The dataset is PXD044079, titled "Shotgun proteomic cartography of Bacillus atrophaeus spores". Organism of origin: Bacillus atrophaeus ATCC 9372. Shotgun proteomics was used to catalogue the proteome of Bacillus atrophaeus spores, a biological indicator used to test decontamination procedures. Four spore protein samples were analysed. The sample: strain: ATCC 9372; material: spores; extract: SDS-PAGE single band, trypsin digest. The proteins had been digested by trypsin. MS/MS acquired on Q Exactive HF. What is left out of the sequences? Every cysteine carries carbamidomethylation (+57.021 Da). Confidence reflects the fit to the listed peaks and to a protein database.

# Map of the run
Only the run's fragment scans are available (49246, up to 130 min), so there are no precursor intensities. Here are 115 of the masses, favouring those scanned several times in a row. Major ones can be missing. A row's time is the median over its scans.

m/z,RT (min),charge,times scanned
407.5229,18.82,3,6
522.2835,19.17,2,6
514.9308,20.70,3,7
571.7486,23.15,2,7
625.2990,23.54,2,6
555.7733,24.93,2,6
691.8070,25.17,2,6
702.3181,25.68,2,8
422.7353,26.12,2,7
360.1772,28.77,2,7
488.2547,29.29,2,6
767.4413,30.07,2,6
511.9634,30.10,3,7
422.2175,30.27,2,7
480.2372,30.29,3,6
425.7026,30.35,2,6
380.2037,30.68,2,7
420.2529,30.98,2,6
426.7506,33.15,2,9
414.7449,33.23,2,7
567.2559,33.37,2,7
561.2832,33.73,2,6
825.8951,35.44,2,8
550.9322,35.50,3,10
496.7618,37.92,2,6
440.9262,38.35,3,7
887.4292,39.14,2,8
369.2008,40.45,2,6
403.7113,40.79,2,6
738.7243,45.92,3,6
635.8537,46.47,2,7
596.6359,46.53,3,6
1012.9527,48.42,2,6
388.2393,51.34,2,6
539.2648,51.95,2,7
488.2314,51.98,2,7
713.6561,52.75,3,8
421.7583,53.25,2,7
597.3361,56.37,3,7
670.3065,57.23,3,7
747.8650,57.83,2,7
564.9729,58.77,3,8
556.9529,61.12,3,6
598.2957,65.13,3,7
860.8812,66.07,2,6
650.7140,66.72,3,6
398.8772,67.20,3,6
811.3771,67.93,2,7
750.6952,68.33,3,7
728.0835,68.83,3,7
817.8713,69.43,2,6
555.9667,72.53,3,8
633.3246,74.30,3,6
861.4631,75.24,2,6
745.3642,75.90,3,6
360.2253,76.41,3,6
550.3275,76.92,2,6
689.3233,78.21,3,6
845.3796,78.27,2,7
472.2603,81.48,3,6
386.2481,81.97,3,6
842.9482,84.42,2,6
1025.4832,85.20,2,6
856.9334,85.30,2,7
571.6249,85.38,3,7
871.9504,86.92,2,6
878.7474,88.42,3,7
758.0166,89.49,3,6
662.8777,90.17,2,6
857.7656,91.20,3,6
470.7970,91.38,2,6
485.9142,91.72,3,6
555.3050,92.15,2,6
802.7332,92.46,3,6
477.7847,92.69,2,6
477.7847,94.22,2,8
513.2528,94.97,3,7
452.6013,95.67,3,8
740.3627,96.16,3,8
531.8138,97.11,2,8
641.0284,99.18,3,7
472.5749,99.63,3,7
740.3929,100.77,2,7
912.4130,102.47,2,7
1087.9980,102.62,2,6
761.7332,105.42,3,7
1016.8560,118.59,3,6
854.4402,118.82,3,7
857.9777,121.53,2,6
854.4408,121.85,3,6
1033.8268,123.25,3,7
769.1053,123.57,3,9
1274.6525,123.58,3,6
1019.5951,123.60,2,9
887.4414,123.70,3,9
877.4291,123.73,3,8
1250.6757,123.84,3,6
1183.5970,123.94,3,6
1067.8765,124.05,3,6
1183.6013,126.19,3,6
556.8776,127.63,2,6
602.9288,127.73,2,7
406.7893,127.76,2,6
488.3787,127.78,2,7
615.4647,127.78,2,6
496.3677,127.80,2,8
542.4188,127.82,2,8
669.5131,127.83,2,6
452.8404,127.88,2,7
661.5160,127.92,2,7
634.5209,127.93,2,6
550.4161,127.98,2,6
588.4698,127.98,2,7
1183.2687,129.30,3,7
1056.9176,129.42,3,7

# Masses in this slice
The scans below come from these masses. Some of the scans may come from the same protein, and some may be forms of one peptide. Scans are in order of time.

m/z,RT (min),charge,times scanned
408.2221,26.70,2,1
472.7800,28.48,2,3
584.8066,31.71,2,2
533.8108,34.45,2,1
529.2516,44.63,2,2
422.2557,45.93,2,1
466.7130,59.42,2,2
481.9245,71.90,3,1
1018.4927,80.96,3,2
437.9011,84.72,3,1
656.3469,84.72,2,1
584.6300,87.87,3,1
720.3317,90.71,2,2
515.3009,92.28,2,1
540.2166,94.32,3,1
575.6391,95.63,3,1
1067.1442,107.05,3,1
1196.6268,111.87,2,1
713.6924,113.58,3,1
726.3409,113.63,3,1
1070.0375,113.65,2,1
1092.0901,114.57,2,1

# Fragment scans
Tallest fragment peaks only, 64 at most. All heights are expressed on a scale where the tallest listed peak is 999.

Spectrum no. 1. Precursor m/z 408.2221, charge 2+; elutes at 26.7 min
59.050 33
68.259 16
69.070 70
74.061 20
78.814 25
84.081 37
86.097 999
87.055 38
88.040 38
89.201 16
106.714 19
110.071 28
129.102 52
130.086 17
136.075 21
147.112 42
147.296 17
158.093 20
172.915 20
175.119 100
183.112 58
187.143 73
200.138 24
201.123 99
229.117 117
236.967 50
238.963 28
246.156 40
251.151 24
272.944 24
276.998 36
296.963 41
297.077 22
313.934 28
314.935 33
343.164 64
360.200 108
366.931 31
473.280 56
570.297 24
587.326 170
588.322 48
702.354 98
Peptide call: IDNLNAR
Confidence in the match: 0.99
Next best: n/a
Interpreted peaks:
- 86.097: imm. L/I
- 87.055: imm. N
- 88.040: imm. D
- 158.093: y1-NH3
- 175.119: y1
- 201.123: a2
- 229.117: b2
- 246.156: y2
- 343.164: b3
- 360.200: y3
- 473.280: y4
- 587.326: y5
- 702.354: y6

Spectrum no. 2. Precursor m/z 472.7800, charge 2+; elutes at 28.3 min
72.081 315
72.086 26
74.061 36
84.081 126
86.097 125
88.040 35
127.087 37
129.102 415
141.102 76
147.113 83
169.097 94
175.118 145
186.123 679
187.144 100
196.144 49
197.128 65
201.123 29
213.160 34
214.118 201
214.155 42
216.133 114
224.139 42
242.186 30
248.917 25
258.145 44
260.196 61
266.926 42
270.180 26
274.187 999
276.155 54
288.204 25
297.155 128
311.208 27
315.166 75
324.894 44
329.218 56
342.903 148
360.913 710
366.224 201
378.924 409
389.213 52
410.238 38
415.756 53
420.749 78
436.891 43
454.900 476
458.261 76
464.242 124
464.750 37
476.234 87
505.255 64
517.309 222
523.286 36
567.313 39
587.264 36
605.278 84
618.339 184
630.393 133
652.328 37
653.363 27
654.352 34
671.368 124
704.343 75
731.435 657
Peptide call: NVTIKDVR
Confidence in the match: 0.99
Next best: n/a
Interpreted peaks:
- 72.081: imm. V
- 74.061: imm. T
- 84.081: imm. K-NH3
- 86.097: imm. L/I
- 88.040: imm. D
- 175.118: y1
- 186.123: a2
- 201.123: internal-VT
- 214.118: b2
- 242.186: internal-IK
- 274.187: y2
- 297.155: b3-H2O
- 315.166: b3
- 366.224: y6++
- 389.213: y3
- 410.238: b4-H2O
- 415.756: y7++
- 458.261: internal-TIKD
- 517.309: y4
- 630.393: y5
- 653.363: b6-H2O
- 654.352: b6-NH3
- 671.368: b6
- 731.435: y6

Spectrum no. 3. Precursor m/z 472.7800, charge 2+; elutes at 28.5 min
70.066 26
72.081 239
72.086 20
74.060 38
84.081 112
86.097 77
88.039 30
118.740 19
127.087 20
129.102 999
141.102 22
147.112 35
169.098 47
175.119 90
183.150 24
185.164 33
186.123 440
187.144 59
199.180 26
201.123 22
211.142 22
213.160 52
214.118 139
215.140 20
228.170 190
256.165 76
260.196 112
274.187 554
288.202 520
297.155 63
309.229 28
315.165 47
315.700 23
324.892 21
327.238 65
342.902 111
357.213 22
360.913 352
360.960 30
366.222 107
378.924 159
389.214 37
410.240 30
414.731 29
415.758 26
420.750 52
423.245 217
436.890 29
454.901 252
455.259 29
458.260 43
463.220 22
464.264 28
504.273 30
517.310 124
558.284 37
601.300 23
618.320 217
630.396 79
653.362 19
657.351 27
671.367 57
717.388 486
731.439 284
Same precursor as scan 2 and at about the same time. Shared peaks include scan 2's y1, y2, y3, y4, y5, y6, y6++ and y7++.
Peptide call: NVTIKDVR
Confidence in the match: 0.99
Next best: n/a
Interpreted peaks:
- 72.081: imm. V
- 74.060: imm. T
- 84.081: imm. K-NH3
- 86.097: imm. L/I
- 88.039: imm. D
- 175.119: y1
- 186.123: a2
- 214.118: b2
- 274.187: y2
- 297.155: b3-H2O
- 315.165: b3
- 315.700: y5++
- 357.213: internal-IKD
- 366.222: y6++
- 389.214: y3
- 410.240: b4-H2O
- 415.758: y7++
- 458.260: internal-TIKD
- 464.264: parent-NH3++
- 517.310: y4
- 630.396: y5
- 653.362: b6-H2O
- 671.367: b6
- 731.439: y6
Probable second peptide in the scan: VKVNTDLR, charge 2, m/z 472.78; its peaks: b2 228.170, y2 288.202, b3 327.238, y4 504.273, y5 618.320, b6 657.351, y6 717.388

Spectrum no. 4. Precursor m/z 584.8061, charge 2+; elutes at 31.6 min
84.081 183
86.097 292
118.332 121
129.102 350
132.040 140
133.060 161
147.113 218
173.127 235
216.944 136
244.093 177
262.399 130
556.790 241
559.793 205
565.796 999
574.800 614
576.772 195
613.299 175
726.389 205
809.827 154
Peptide call: KYQELM[+15.9949]NVK
Confidence in the match: 0.60
Next best: other (0.40)
Interpreted peaks:
- 84.081: imm. K-NH3
- 86.097: imm. L/I
- 129.102: y1-H2O
- 147.113: y1

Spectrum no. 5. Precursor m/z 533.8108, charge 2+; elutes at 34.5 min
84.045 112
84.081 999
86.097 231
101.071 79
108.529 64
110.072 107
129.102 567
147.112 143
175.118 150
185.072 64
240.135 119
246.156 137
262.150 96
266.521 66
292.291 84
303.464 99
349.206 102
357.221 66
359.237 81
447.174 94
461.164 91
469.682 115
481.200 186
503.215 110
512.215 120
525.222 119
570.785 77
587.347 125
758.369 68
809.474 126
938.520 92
Peptide call: KEALLYTTK
Confidence in the match: 0.99
Next best: n/a
Interpreted peaks:
- 84.045: imm. E-H2O
- 84.081: imm. K-NH3
- 86.097: imm. L/I
- 129.102: y1-H2O
- 147.112: y1
- 240.135: b2-H2O
- 349.206: y3
- 809.474: y7
- 938.520: y8

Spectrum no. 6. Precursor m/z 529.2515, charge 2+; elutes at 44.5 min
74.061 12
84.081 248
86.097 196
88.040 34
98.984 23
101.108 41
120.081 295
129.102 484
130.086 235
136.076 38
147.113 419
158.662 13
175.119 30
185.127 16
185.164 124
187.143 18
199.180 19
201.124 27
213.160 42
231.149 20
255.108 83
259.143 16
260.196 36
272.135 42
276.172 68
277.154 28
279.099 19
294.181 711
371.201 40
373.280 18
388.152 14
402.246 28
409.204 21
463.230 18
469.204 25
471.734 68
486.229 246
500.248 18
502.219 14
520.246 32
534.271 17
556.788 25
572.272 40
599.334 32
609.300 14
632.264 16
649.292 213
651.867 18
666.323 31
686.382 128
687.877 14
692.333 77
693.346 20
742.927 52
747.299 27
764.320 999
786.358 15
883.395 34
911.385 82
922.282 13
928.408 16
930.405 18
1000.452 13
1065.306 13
Peptide call: DRVDYDFK
Confidence in the match: 0.99
Next best: n/a
Interpreted peaks:
- 84.081: imm. K-NH3
- 88.040: a1
- 101.108: imm. K
- 120.081: imm. F
- 129.102: y1-H2O
- 130.086: y1-NH3
- 136.076: imm. Y
- 147.113: y1
- 255.108: b2-NH3
- 272.135: b2
- 276.172: y2-H2O
- 277.154: y2-NH3
- 279.099: internal-DY
- 294.181: y2
- 371.201: b3
- 409.204: y3
- 463.230: y7-NH3++
- 469.204: b4-NH3
- 471.734: y7++
- 486.229: b4
- 520.246: parent-H2O++
- 572.272: y4
- 632.264: b5-NH3
- 649.292: b5
- 747.299: b6-NH3
- 764.320: b6
- 786.358: y6
- 883.395: a7
- 911.385: b7

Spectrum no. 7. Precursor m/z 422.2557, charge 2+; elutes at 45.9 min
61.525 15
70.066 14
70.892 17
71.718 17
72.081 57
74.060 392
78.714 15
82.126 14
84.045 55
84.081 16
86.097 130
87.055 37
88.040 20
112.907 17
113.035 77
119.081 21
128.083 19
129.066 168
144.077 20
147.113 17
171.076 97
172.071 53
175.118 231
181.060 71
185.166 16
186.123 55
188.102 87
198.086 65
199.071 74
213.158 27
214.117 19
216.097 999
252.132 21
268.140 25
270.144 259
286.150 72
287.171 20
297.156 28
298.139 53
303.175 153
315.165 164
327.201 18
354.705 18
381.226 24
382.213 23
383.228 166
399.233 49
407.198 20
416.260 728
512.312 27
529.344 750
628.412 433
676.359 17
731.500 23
Peptide call: TNVLLQR
Confidence in the match: 0.99
Next best: n/a
Interpreted peaks:
- 72.081: imm. V
- 74.060: a1
- 84.045: imm. Q-NH3
- 86.097: imm. L/I
- 87.055: imm. N
- 175.118: y1
- 185.166: internal-VL-CO
- 186.123: internal-NV-CO
- 188.102: a2
- 198.086: b2-H2O
- 199.071: b2-NH3
- 213.158: internal-VL
- 214.117: internal-NV
- 216.097: b2
- 286.150: y2-NH3
- 287.171: a3
- 297.156: b3-H2O
- 298.139: b3-NH3
- 303.175: y2
- 315.165: b3
- 327.201: internal-NVL
- 399.233: y3-NH3
- 416.260: y3
- 512.312: y4-NH3
- 529.344: y4
- 628.412: y5

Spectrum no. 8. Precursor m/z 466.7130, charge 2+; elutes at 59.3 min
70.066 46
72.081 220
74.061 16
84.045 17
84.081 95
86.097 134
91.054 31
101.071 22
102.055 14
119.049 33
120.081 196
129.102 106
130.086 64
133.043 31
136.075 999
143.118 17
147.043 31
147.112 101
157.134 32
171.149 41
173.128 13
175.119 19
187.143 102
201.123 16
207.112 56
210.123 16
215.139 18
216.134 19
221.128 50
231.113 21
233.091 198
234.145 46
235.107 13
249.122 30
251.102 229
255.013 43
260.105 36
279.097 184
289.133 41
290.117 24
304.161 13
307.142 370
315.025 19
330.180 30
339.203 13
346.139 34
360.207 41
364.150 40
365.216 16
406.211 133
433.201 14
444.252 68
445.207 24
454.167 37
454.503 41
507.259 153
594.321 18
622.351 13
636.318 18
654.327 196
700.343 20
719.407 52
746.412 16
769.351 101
Peptide call: YDFTVCK
Confidence in the match: 0.99
Next best: n/a
Interpreted peaks:
- 72.081: imm. V
- 74.061: imm. T
- 84.081: imm. K-NH3
- 120.081: imm. F
- 129.102: y1-H2O
- 130.086: y1-NH3
- 133.043: imm. C(cam)
- 136.075: imm. Y
- 147.112: y1
- 173.128: internal-TV-CO
- 201.123: internal-TV
- 221.128: internal-FT-CO
- 231.113: internal-FT-H2O
- 249.122: internal-FT
- 251.102: a2
- 260.105: internal-VC
- 279.097: b2
- 289.133: y2-H2O
- 290.117: y2-NH3
- 307.142: y2
- 346.139: internal-DFT-H2O
- 364.150: internal-DFT
- 406.211: y3
- 507.259: y4
- 636.318: y5-H2O
- 654.327: y5
- 769.351: y6

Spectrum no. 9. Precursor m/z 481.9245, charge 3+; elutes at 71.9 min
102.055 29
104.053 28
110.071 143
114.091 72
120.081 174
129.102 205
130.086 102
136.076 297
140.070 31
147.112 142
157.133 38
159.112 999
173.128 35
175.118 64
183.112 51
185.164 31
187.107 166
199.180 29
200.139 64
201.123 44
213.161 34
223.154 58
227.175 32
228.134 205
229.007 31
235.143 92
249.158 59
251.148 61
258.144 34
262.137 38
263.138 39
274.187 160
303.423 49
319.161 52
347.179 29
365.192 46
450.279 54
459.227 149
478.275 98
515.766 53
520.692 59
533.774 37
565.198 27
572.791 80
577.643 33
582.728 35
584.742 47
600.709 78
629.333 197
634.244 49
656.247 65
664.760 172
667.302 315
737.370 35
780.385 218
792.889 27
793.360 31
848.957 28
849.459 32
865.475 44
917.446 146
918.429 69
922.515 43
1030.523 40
Peptide call: SVINIHIGGAYGDK
Confidence in the match: 0.99
Next best: n/a
Interpreted peaks:
- 110.071: imm. H
- 129.102: y1-H2O
- 130.086: y1-NH3
- 136.076: imm. Y
- 147.112: y1
- 159.112: a2
- 185.164: internal-VI-CO
- 187.107: b2
- 200.139: internal-IN-CO
- 213.161: internal-VI
- 223.154: internal-IH-CO
- 228.134: internal-IN
- 251.148: internal-IH
- 262.137: y2
- 319.161: y3
- 365.192: internal-NIH
- 459.227: y9++
- 478.275: internal-INIH
- 515.766: y10++
- 572.791: y11++
- 629.333: y12++
- 667.302: y7
- 780.385: y8
- 917.446: y9
- 1030.523: y10

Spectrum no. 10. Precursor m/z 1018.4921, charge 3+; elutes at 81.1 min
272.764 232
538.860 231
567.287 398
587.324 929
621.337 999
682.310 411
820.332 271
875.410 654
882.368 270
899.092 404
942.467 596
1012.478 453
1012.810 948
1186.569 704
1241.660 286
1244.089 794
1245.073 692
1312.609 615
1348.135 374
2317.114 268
Peptide call: SASIAHDSCQISHGVFDVGNRIDNLNAR
Confidence in the match: 0.90
Next best: n/a
Interpreted peaks:
- 567.287: b6
- 587.324: y5
- 621.337: y11++
- 682.310: b7
- 942.467: y17++
- 1012.478: parent-H2O+++
- 1012.810: parent-NH3+++
- 1186.569: y21++
- 1241.660: y11
- 1244.089: y22++
- 1312.609: y23++
- 1348.135: y24++

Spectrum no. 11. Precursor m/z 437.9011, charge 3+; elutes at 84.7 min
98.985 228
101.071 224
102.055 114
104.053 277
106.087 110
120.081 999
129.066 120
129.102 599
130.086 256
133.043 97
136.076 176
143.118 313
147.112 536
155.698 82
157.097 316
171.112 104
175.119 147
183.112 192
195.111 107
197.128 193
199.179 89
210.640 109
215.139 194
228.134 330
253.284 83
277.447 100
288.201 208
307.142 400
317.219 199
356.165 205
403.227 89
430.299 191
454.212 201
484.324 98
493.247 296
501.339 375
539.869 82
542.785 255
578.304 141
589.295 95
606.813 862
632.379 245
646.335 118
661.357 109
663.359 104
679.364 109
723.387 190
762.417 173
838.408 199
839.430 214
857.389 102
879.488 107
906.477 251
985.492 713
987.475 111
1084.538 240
Peptide call: VGAVFDRIFCK
Confidence in the match: 0.99
Next best: n/a
Interpreted peaks:
- 101.071: internal-GA-CO
- 120.081: imm. F
- 129.066: internal-GA
- 129.102: a2
- 130.086: y1-NH3
- 133.043: imm. C(cam)
- 143.118: internal-AV-CO
- 147.112: y1
- 157.097: b2
- 171.112: internal-AV
- 228.134: b3
- 307.142: y2
- 454.212: y3
- 493.247: y7++
- 542.785: y8++
- 578.304: y9++
- 589.295: b6
- 606.813: y10++
- 723.387: y5
- 838.408: y6
- 985.492: y7
Probable second peptide in the scan: ELMALGLK, charge 2, m/z 437.76; its peaks: y3 317.219, y4 430.299, y5 501.339, y6 632.379

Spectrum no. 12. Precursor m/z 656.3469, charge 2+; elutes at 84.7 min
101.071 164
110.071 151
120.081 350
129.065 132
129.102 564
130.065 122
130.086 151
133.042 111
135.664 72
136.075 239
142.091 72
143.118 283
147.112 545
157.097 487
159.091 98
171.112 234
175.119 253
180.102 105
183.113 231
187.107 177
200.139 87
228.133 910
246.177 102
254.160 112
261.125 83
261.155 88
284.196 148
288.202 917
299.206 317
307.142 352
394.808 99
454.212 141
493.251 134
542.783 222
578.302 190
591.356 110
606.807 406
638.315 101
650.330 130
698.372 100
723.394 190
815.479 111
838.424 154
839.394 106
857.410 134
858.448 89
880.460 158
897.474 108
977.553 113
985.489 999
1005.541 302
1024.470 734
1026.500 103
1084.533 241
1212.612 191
The same neutral mass as scan 11, in a different charge state and at about the same time. The peaks in common include that scan's y3, y5, y6, y7, y7++, y8++, y9++ and y10++.
Peptide call: VGAVFDRIFCK
Confidence in the match: 0.99
Next best: n/a
Interpreted peaks:
- 101.071: internal-GA-CO
- 120.081: imm. F
- 129.065: internal-GA
- 129.102: a2
- 130.086: y1-NH3
- 133.042: imm. C(cam)
- 143.118: internal-AV-CO
- 147.112: y1
- 157.097: b2
- 171.112: internal-AV
- 200.139: a3
- 228.133: b3
- 307.142: y2
- 454.212: y3
- 493.251: y7++
- 542.783: y8++
- 578.302: y9++
- 606.807: y10++
- 723.394: y5
- 838.424: y6
- 977.553: a9
- 985.489: y7
- 1005.541: b9
- 1212.612: y10

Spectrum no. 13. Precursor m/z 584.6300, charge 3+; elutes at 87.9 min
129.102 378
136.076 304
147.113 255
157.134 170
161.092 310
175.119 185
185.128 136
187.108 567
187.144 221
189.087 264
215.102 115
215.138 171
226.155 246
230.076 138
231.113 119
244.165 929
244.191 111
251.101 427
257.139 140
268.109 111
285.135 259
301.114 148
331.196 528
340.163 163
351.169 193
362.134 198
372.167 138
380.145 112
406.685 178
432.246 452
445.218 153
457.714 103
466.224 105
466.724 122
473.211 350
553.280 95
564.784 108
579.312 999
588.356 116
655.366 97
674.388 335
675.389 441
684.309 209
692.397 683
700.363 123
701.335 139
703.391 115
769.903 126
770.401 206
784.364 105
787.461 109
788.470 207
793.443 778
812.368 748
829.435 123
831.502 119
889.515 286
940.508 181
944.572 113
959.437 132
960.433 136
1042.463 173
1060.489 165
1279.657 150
Peptide call: TSFHPNQFTLFTSPK
Confidence in the match: 0.99
Next best: n/a
Interpreted peaks:
- 129.102: y1-H2O
- 147.113: y1
- 161.092: a2
- 187.144: internal-TL-CO
- 189.087: b2
- 215.138: internal-TL
- 226.155: y2-H2O
- 244.165: y2
- 257.139: internal-FH-CO
- 285.135: internal-FH
- 331.196: y3
- 340.163: internal-PNQ
- 372.167: internal-SFH
- 406.685: b7++
- 432.246: y4
- 445.218: a4
- 473.211: b4
- 579.312: y5
- 674.388: y6-H2O
- 684.309: b6
- 692.397: y6
- 793.443: y7
- 812.368: b7
- 940.508: y8
- 959.437: b8
- 960.433: b8 isotope
- 1042.463: b9-H2O
- 1060.489: b9
- 1279.657: y11

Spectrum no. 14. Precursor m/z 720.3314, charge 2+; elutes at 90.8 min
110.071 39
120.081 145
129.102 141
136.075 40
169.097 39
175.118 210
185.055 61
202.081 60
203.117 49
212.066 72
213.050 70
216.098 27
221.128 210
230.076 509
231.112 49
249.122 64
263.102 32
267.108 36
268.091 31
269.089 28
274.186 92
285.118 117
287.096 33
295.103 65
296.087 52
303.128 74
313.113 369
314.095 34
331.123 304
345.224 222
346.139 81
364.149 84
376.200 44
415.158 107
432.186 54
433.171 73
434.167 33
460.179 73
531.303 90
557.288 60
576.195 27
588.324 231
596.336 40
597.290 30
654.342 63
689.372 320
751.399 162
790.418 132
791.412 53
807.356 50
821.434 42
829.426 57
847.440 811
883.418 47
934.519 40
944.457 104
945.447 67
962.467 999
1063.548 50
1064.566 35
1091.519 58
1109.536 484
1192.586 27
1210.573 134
Peptide call: DNTFDGTTGWAVR
Confidence in the match: 0.99
Next best: n/a
Interpreted peaks:
- 120.081: imm. F
- 175.118: y1
- 202.081: a2
- 212.066: b2-H2O
- 213.050: b2-NH3
- 216.098: internal-NT
- 221.128: internal-TF-CO
- 230.076: b2
- 231.112: internal-TF-H2O
- 249.122: internal-TF
- 263.102: internal-FD
- 274.186: y2
- 303.128: a3
- 313.113: b3-H2O
- 314.095: b3-NH3
- 331.123: b3
- 345.224: y3
- 346.139: internal-TFD-H2O
- 364.149: internal-TFD
- 460.179: b4-H2O
- 531.303: y4
- 576.195: b5-NH3
- 588.324: y5
- 689.372: y6
- 790.418: y7
- 829.426: y8-H2O
- 847.440: y8
- 944.457: y9-H2O
- 945.447: y9-NH3
- 962.467: y9
- 1091.519: y10-H2O
- 1109.536: y10
- 1210.573: y11

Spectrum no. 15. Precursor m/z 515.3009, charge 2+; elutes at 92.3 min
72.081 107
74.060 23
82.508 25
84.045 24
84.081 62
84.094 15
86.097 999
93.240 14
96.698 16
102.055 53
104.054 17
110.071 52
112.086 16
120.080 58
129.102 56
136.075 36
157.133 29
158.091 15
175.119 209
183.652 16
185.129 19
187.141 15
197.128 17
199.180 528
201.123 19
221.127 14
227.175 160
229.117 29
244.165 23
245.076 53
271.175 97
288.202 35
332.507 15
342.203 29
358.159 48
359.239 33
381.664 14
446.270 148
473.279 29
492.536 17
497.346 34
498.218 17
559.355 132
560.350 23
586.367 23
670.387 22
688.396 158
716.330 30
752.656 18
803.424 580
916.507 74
Peptide call: LLDELSAIR
Confidence in the match: 0.99
Next best: n/a
Interpreted peaks:
- 84.045: imm. E-H2O
- 86.097: imm. L/I
- 102.055: imm. E
- 112.086: imm. R-NH3
- 157.133: internal-AI-CO
- 158.091: y1-NH3
- 175.119: y1
- 185.129: internal-AI
- 199.180: a2
- 201.123: internal-LS
- 227.175: b2
- 229.117: internal-LD
- 245.076: internal-DE
- 271.175: y2-NH3
- 288.202: y2
- 342.203: b3
- 358.159: internal-LDE
- 359.239: y3
- 446.270: y4
- 559.355: y5
- 670.387: y6-H2O
- 688.396: y6
- 803.424: y7
- 916.507: y8

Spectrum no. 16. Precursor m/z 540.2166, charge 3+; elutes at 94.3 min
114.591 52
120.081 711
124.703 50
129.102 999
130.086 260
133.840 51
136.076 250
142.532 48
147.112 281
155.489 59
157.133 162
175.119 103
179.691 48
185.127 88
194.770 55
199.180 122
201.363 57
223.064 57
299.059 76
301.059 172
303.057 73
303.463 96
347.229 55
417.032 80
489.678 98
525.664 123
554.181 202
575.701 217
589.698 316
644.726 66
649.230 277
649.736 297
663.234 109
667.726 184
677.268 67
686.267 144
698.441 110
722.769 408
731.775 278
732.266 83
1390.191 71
Peptide call: unidentified

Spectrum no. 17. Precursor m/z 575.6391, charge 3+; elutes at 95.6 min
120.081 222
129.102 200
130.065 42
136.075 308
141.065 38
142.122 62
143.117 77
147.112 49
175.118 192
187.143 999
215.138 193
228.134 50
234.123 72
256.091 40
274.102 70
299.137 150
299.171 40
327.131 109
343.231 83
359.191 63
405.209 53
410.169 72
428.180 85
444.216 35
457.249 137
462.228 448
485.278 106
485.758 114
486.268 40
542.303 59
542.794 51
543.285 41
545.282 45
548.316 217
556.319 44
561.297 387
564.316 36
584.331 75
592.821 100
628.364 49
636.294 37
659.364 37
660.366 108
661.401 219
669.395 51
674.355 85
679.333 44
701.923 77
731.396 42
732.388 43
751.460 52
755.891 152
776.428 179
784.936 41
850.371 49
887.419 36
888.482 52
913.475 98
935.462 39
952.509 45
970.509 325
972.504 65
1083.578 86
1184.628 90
Peptide call: TIYYTIGHDIPLYR
Confidence in the match: 0.99
Next best: n/a
Interpreted peaks:
- 136.075: imm. Y
- 175.118: y1
- 187.143: a2
- 215.138: b2
- 299.137: internal-YY-CO
- 327.131: internal-YY
- 410.169: internal-YYT-H2O
- 428.180: internal-YYT
- 457.249: y7++
- 485.758: y8++
- 542.303: y9++
- 548.316: y4
- 592.821: y10++
- 661.401: y5
- 674.355: y11++
- 755.891: y12++
- 776.428: y6
- 913.475: y7
- 952.509: y8-H2O
- 970.509: y8
- 1083.578: y9
- 1184.628: y10

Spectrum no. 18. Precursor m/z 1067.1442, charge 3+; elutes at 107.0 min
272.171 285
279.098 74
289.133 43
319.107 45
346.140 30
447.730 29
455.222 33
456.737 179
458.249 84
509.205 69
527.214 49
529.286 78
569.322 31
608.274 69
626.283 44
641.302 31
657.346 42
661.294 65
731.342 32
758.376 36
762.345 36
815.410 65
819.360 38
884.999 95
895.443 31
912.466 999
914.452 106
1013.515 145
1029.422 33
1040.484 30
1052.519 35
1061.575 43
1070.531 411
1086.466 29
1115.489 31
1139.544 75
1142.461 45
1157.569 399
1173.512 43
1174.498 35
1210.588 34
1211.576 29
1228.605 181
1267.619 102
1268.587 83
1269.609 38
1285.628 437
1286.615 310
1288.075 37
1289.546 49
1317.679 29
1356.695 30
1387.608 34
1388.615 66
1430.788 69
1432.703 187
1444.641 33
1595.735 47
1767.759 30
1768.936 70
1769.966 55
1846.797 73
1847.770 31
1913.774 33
Peptide call: YDFTVCKDGSITGCYFGASGTPGTQAWPR
Confidence in the match: 0.99
Next best: n/a
Interpreted peaks:
- 272.171: y2
- 279.098: b2
- 289.133: internal-CK
- 319.107: internal-TGC
- 447.730: y8-H2O++
- 455.222: internal-PGTQA
- 456.737: y8++
- 458.249: y3
- 509.205: b4-H2O
- 527.214: b4
- 529.286: y4
- 608.274: b5-H2O
- 626.283: b5
- 641.302: internal-PGTQAW
- 657.346: y5
- 815.410: y7
- 895.443: y8-NH3
- 912.466: y8
- 1013.515: y9
- 1029.422: b8
- 1052.519: y10-H2O
- 1070.531: y10
- 1086.466: b9
- 1139.544: y11-H2O
- 1157.569: y11
- 1210.588: y12-H2O
- 1211.576: y12-NH3
- 1228.605: y12
- 1267.619: y13-H2O
- 1268.587: y13-NH3
- 1285.628: y13
- 1387.608: b12
- 1432.703: y14
- 1444.641: b13
- 1595.735: y15
- 1767.759: b15

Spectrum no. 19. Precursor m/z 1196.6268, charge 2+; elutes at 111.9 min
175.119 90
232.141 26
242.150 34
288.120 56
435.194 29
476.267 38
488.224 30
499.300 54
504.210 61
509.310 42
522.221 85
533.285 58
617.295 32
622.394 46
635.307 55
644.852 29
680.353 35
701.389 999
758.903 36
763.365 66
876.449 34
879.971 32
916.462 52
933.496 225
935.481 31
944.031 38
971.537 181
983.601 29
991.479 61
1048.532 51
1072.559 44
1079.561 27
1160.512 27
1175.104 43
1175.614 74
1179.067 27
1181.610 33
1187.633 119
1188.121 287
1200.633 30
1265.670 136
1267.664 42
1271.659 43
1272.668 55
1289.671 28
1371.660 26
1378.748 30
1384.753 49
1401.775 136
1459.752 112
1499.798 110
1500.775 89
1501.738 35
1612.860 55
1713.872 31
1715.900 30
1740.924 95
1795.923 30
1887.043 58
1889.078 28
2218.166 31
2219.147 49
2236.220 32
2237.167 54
Peptide call: SFSEAIQIDLAQRPGVFGPFGR
Confidence in the match: 0.99
Next best: n/a
Interpreted peaks:
- 175.119: y1
- 232.141: y2
- 242.150: internal-IQ
- 288.120: internal-SEA
- 476.267: y4
- 504.210: b5-H2O
- 522.221: b5
- 533.285: y5
- 617.295: b6-H2O
- 635.307: b6
- 644.852: y12++
- 680.353: y6
- 701.389: y13++
- 758.903: y14++
- 763.365: b7
- 876.449: b8
- 916.462: y9-NH3
- 933.496: y9
- 971.537: y18++
- 991.479: b9
- 1072.559: y10-NH3
- 1079.561: y20++
- 1175.614: b11
- 1187.633: parent-H2O++
- 1188.121: parent-NH3++
- 1200.633: y11-NH3
- 1271.659: y12-NH3
- 1272.668: y12-NH3 isotope
- 1384.753: y13-NH3
- 1401.775: y13
- 1459.752: b13
- 1499.798: y14-NH3
- 1612.860: y15-NH3
- 1740.924: y16-NH3
- 2218.166: b21

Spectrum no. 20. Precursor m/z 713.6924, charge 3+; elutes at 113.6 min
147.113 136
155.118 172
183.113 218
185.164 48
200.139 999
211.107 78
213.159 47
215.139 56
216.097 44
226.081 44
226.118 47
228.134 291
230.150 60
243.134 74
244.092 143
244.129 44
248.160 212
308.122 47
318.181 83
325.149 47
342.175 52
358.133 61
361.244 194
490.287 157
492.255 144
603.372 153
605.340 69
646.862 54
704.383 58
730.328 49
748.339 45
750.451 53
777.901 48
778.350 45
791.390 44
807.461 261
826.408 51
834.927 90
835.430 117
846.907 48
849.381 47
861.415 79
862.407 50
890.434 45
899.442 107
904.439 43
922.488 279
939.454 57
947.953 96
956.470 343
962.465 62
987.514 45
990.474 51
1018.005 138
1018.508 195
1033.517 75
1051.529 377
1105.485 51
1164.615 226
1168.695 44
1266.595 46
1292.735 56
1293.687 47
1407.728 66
Peptide call: NLNENFDKIEDGFLELTK
Confidence in the match: 0.99
Next best: n/a
Interpreted peaks:
- 147.113: y1
- 200.139: a2
- 211.107: b2-NH3
- 215.139: internal-LT
- 216.097: internal-NE-CO
- 226.081: internal-NE-H2O
- 228.134: b2
- 230.150: y2-H2O
- 243.134: internal-IE
- 244.092: internal-NE
- 244.129: internal-DK
- 248.160: y2
- 318.181: internal-GFL
- 325.149: b3-NH3
- 342.175: b3
- 358.133: internal-NEN
- 361.244: y3
- 490.287: y4
- 603.372: y5
- 646.862: y11++
- 777.901: y13++
- 807.461: y7
- 826.408: y14-NH3++
- 834.927: y14++
- 835.430: y14++ isotope
- 890.434: y15-H2O++
- 899.442: y15++
- 922.488: y8
- 947.953: y16-NH3++
- 956.470: y16++
- 1033.517: y9-H2O
- 1051.529: y9
- 1164.615: y10
- 1407.728: y12

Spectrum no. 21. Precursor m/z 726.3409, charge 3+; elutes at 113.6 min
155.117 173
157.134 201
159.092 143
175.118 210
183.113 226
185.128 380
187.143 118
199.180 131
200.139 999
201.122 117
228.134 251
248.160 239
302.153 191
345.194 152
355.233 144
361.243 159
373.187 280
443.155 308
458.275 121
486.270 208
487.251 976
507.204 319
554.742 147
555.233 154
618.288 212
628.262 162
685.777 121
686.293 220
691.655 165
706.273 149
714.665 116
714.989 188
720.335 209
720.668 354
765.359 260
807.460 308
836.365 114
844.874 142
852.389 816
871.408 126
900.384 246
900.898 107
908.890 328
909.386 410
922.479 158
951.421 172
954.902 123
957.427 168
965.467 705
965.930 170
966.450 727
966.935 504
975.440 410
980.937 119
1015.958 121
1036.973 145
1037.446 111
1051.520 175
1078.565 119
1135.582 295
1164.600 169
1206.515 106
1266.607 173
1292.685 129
Relative to scan 20, this peptide measures about 37.95 Da heavier. Shared peaks include scan 20's b2, y2, y3, y7, y8, y9 and y10. Shifted by that mass, divided by the ion's charge: scan 20's y16++ to 975.440.
Peptide call: NLNENFDKIEDGFLELTK, carrying a calcium ion in place of two protons (+37.947 Da) at an undetermined site
Confidence in the match: 0.90
Next best: n/a
Interpreted peaks:
- 200.139: a2
- 228.134: b2
- 248.160: y2
- 361.243: y3
- 507.204: b8++
- 554.742: b9-H2O++
- 555.233: b9-NH3++
- 628.262: b10++
- 685.777: b11++
- 720.335: parent-H2O+++
- 720.668: parent-NH3+++
- 807.460: y7
- 900.384: b15-NH3++
- 908.890: b15++
- 909.386: b15++ isotope
- 922.479: y8
- 966.450: y16-H2O++
- 966.935: y16-NH3++
- 975.440: y16++
- 1015.958: b17++
- 1051.520: y9
- 1164.600: y10
- 1292.685: y11

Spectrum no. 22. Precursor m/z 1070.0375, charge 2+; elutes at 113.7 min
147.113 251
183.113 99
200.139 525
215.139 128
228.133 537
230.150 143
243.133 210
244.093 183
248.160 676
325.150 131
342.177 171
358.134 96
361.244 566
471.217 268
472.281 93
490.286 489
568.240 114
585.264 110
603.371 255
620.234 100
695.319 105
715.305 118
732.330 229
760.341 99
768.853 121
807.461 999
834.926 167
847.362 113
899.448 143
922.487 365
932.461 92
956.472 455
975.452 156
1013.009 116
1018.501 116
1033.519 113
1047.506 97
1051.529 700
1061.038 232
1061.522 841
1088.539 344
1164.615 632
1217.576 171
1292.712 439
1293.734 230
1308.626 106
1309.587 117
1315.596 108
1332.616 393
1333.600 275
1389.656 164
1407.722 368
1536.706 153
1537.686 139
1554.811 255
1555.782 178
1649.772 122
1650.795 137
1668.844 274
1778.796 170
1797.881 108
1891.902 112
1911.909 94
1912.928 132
The same neutral mass as scan 20, at another charge and at about the same time. The peaks in common include that scan's y7, y8, y9, y10, y12, y14++, y15++ and y16++.
Peptide call: NLNENFDKIEDGFLELTK
Confidence in the match: 0.99
Next best: n/a
Interpreted peaks:
- 147.113: y1
- 200.139: a2
- 215.139: internal-LT
- 228.133: b2
- 230.150: y2-H2O
- 243.133: internal-IE
- 244.093: internal-NE
- 248.160: y2
- 325.150: b3-NH3
- 342.177: b3
- 358.134: internal-NEN
- 361.244: y3
- 471.217: b4
- 472.281: y4-H2O
- 490.286: y4
- 568.240: b5-NH3
- 585.264: b5
- 603.371: y5
- 695.319: b12++
- 715.305: b6-NH3
- 732.330: b6
- 760.341: b13-NH3++
- 768.853: b13++
- 807.461: y7
- 834.926: y14++
- 847.362: b7
- 899.448: y15++
- 922.487: y8
- 956.472: y16++
- 975.452: b8
- 1013.009: y17++
- 1033.519: y9-H2O
- 1051.529: y9
- 1061.038: parent-H2O++
- 1061.522: parent-NH3++
- 1088.539: b9
- 1164.615: y10
- 1217.576: b10
- 1292.712: y11
- 1315.596: b11-NH3
- 1332.616: b11
- 1407.722: y12
- 1536.706: b13
- 1554.811: y13
- 1649.772: b14
- 1668.844: y14
- 1778.796: b15
- 1797.881: y15
- 1891.902: b16
- 1911.909: y16
- 1912.928: y16 isotope

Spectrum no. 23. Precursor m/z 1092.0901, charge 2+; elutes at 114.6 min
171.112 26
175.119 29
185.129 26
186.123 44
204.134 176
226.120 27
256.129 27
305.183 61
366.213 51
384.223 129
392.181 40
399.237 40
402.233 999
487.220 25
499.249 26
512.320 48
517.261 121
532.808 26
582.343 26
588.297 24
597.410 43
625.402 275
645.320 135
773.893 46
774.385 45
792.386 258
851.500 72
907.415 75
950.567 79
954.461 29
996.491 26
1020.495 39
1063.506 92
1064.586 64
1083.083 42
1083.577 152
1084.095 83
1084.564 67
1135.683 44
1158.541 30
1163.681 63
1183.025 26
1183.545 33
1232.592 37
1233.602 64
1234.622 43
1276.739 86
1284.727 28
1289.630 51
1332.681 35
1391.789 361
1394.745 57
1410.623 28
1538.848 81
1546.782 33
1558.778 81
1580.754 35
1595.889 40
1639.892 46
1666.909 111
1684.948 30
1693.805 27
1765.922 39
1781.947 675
Peptide call: RLELLPEVNVLDFGADPTGK
Confidence in the match: 0.99
Next best: n/a
Interpreted peaks:
- 186.123: y2-H2O
- 204.134: y2
- 256.129: internal-PTG
- 305.183: y3
- 384.223: y4-H2O
- 399.237: b3
- 402.233: y4
- 499.249: y5-H2O
- 512.320: b4
- 517.261: y5
- 582.343: b10++
- 588.297: y6
- 597.410: a5
- 625.402: b5
- 645.320: y7
- 774.385: y8-H2O
- 792.386: y8
- 851.500: b7
- 907.415: y9
- 950.567: b8
- 1020.495: y10
- 1083.083: parent-H2O++
- 1083.577: parent-NH3++
- 1135.683: a10
- 1163.681: b10
- 1233.602: y12
- 1332.681: y13
- 1391.789: b12
- 1538.848: b13
- 1558.778: y15
- 1595.889: b14
- 1666.909: b15
- 1781.947: b16

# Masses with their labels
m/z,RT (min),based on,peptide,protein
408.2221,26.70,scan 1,IDNLNAR,Uncharacterized protein (A0ABM5LV06)
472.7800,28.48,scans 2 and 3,NVTIKDVR,Uncharacterized protein (A0ABM5LV06)
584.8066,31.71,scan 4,KYQELM[+15.9949]NVK (uncertain),-
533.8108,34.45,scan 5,KEALLYTTK,uvsE
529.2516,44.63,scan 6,DRVDYDFK,Uncharacterized protein (A0ABM5LV06)
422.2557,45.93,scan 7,TNVLLQR,Uncharacterized protein (A0ABM5LV06)
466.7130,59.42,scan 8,YDFTVCK,Uncharacterized protein (A0ABM5LV06)
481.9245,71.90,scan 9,SVINIHIGGAYGDK,uvsE
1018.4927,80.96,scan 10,SASIAHDSCQISHGVFDVGNRIDNLNAR,Uncharacterized protein (A0ABM5LV06)
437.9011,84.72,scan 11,VGAVFDRIFCK,Uncharacterized protein (A0ABM5LV06)
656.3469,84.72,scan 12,VGAVFDRIFCK,Uncharacterized protein (A0ABM5LV06)
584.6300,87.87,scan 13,TSFHPNQFTLFTSPK,uvsE
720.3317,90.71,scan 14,DNTFDGTTGWAVR,Uncharacterized protein (A0ABM5LV06)
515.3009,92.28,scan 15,LLDELSAIR,uvsE
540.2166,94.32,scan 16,unknown,-
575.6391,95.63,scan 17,TIYYTIGHDIPLYR,uvsE
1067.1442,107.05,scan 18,YDFTVCKDGSITGCYFGASGTPGTQAWPR,Uncharacterized protein (A0ABM5LV06)
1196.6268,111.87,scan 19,SFSEAIQIDLAQRPGVFGPFGR,Uncharacterized protein (A0ABM5LV06)
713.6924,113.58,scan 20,NLNENFDKIEDGFLELTK,Uncharacterized protein (A0ABM5LV06)
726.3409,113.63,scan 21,NLNENFDKIEDGFLELTK + a calcium ion in place of two protons (+37.947 Da) (site open),Uncharacterized protein (A0ABM5LV06)
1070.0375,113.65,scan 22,NLNENFDKIEDGFLELTK,Uncharacterized protein (A0ABM5LV06)
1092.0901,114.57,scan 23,RLELLPEVNVLDFGADPTGK,Uncharacterized protein (A0ABM5LV06)

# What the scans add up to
- Scans 1, 2, 3, 6, 7, 8, 10, 11, 12, 14, 18, 19, 20, 21, 22 and 23: 12 peptides of Uncharacterized protein (BATR1942_03655, A0ABM5LV06). These scans cover residues 2-37, 44-71, 104-111, 116-135, 246-253, 284-334 and 354-366 of its 636 residues.
- Scans 5, 9, 13, 15 and 17: 5 peptides of UV DNA damage endonuclease (uvsE, A0ABM5M215). These scans cover residues 37-45, 54-67, 107-121, 148-161 and 298-306 of its 320 residues.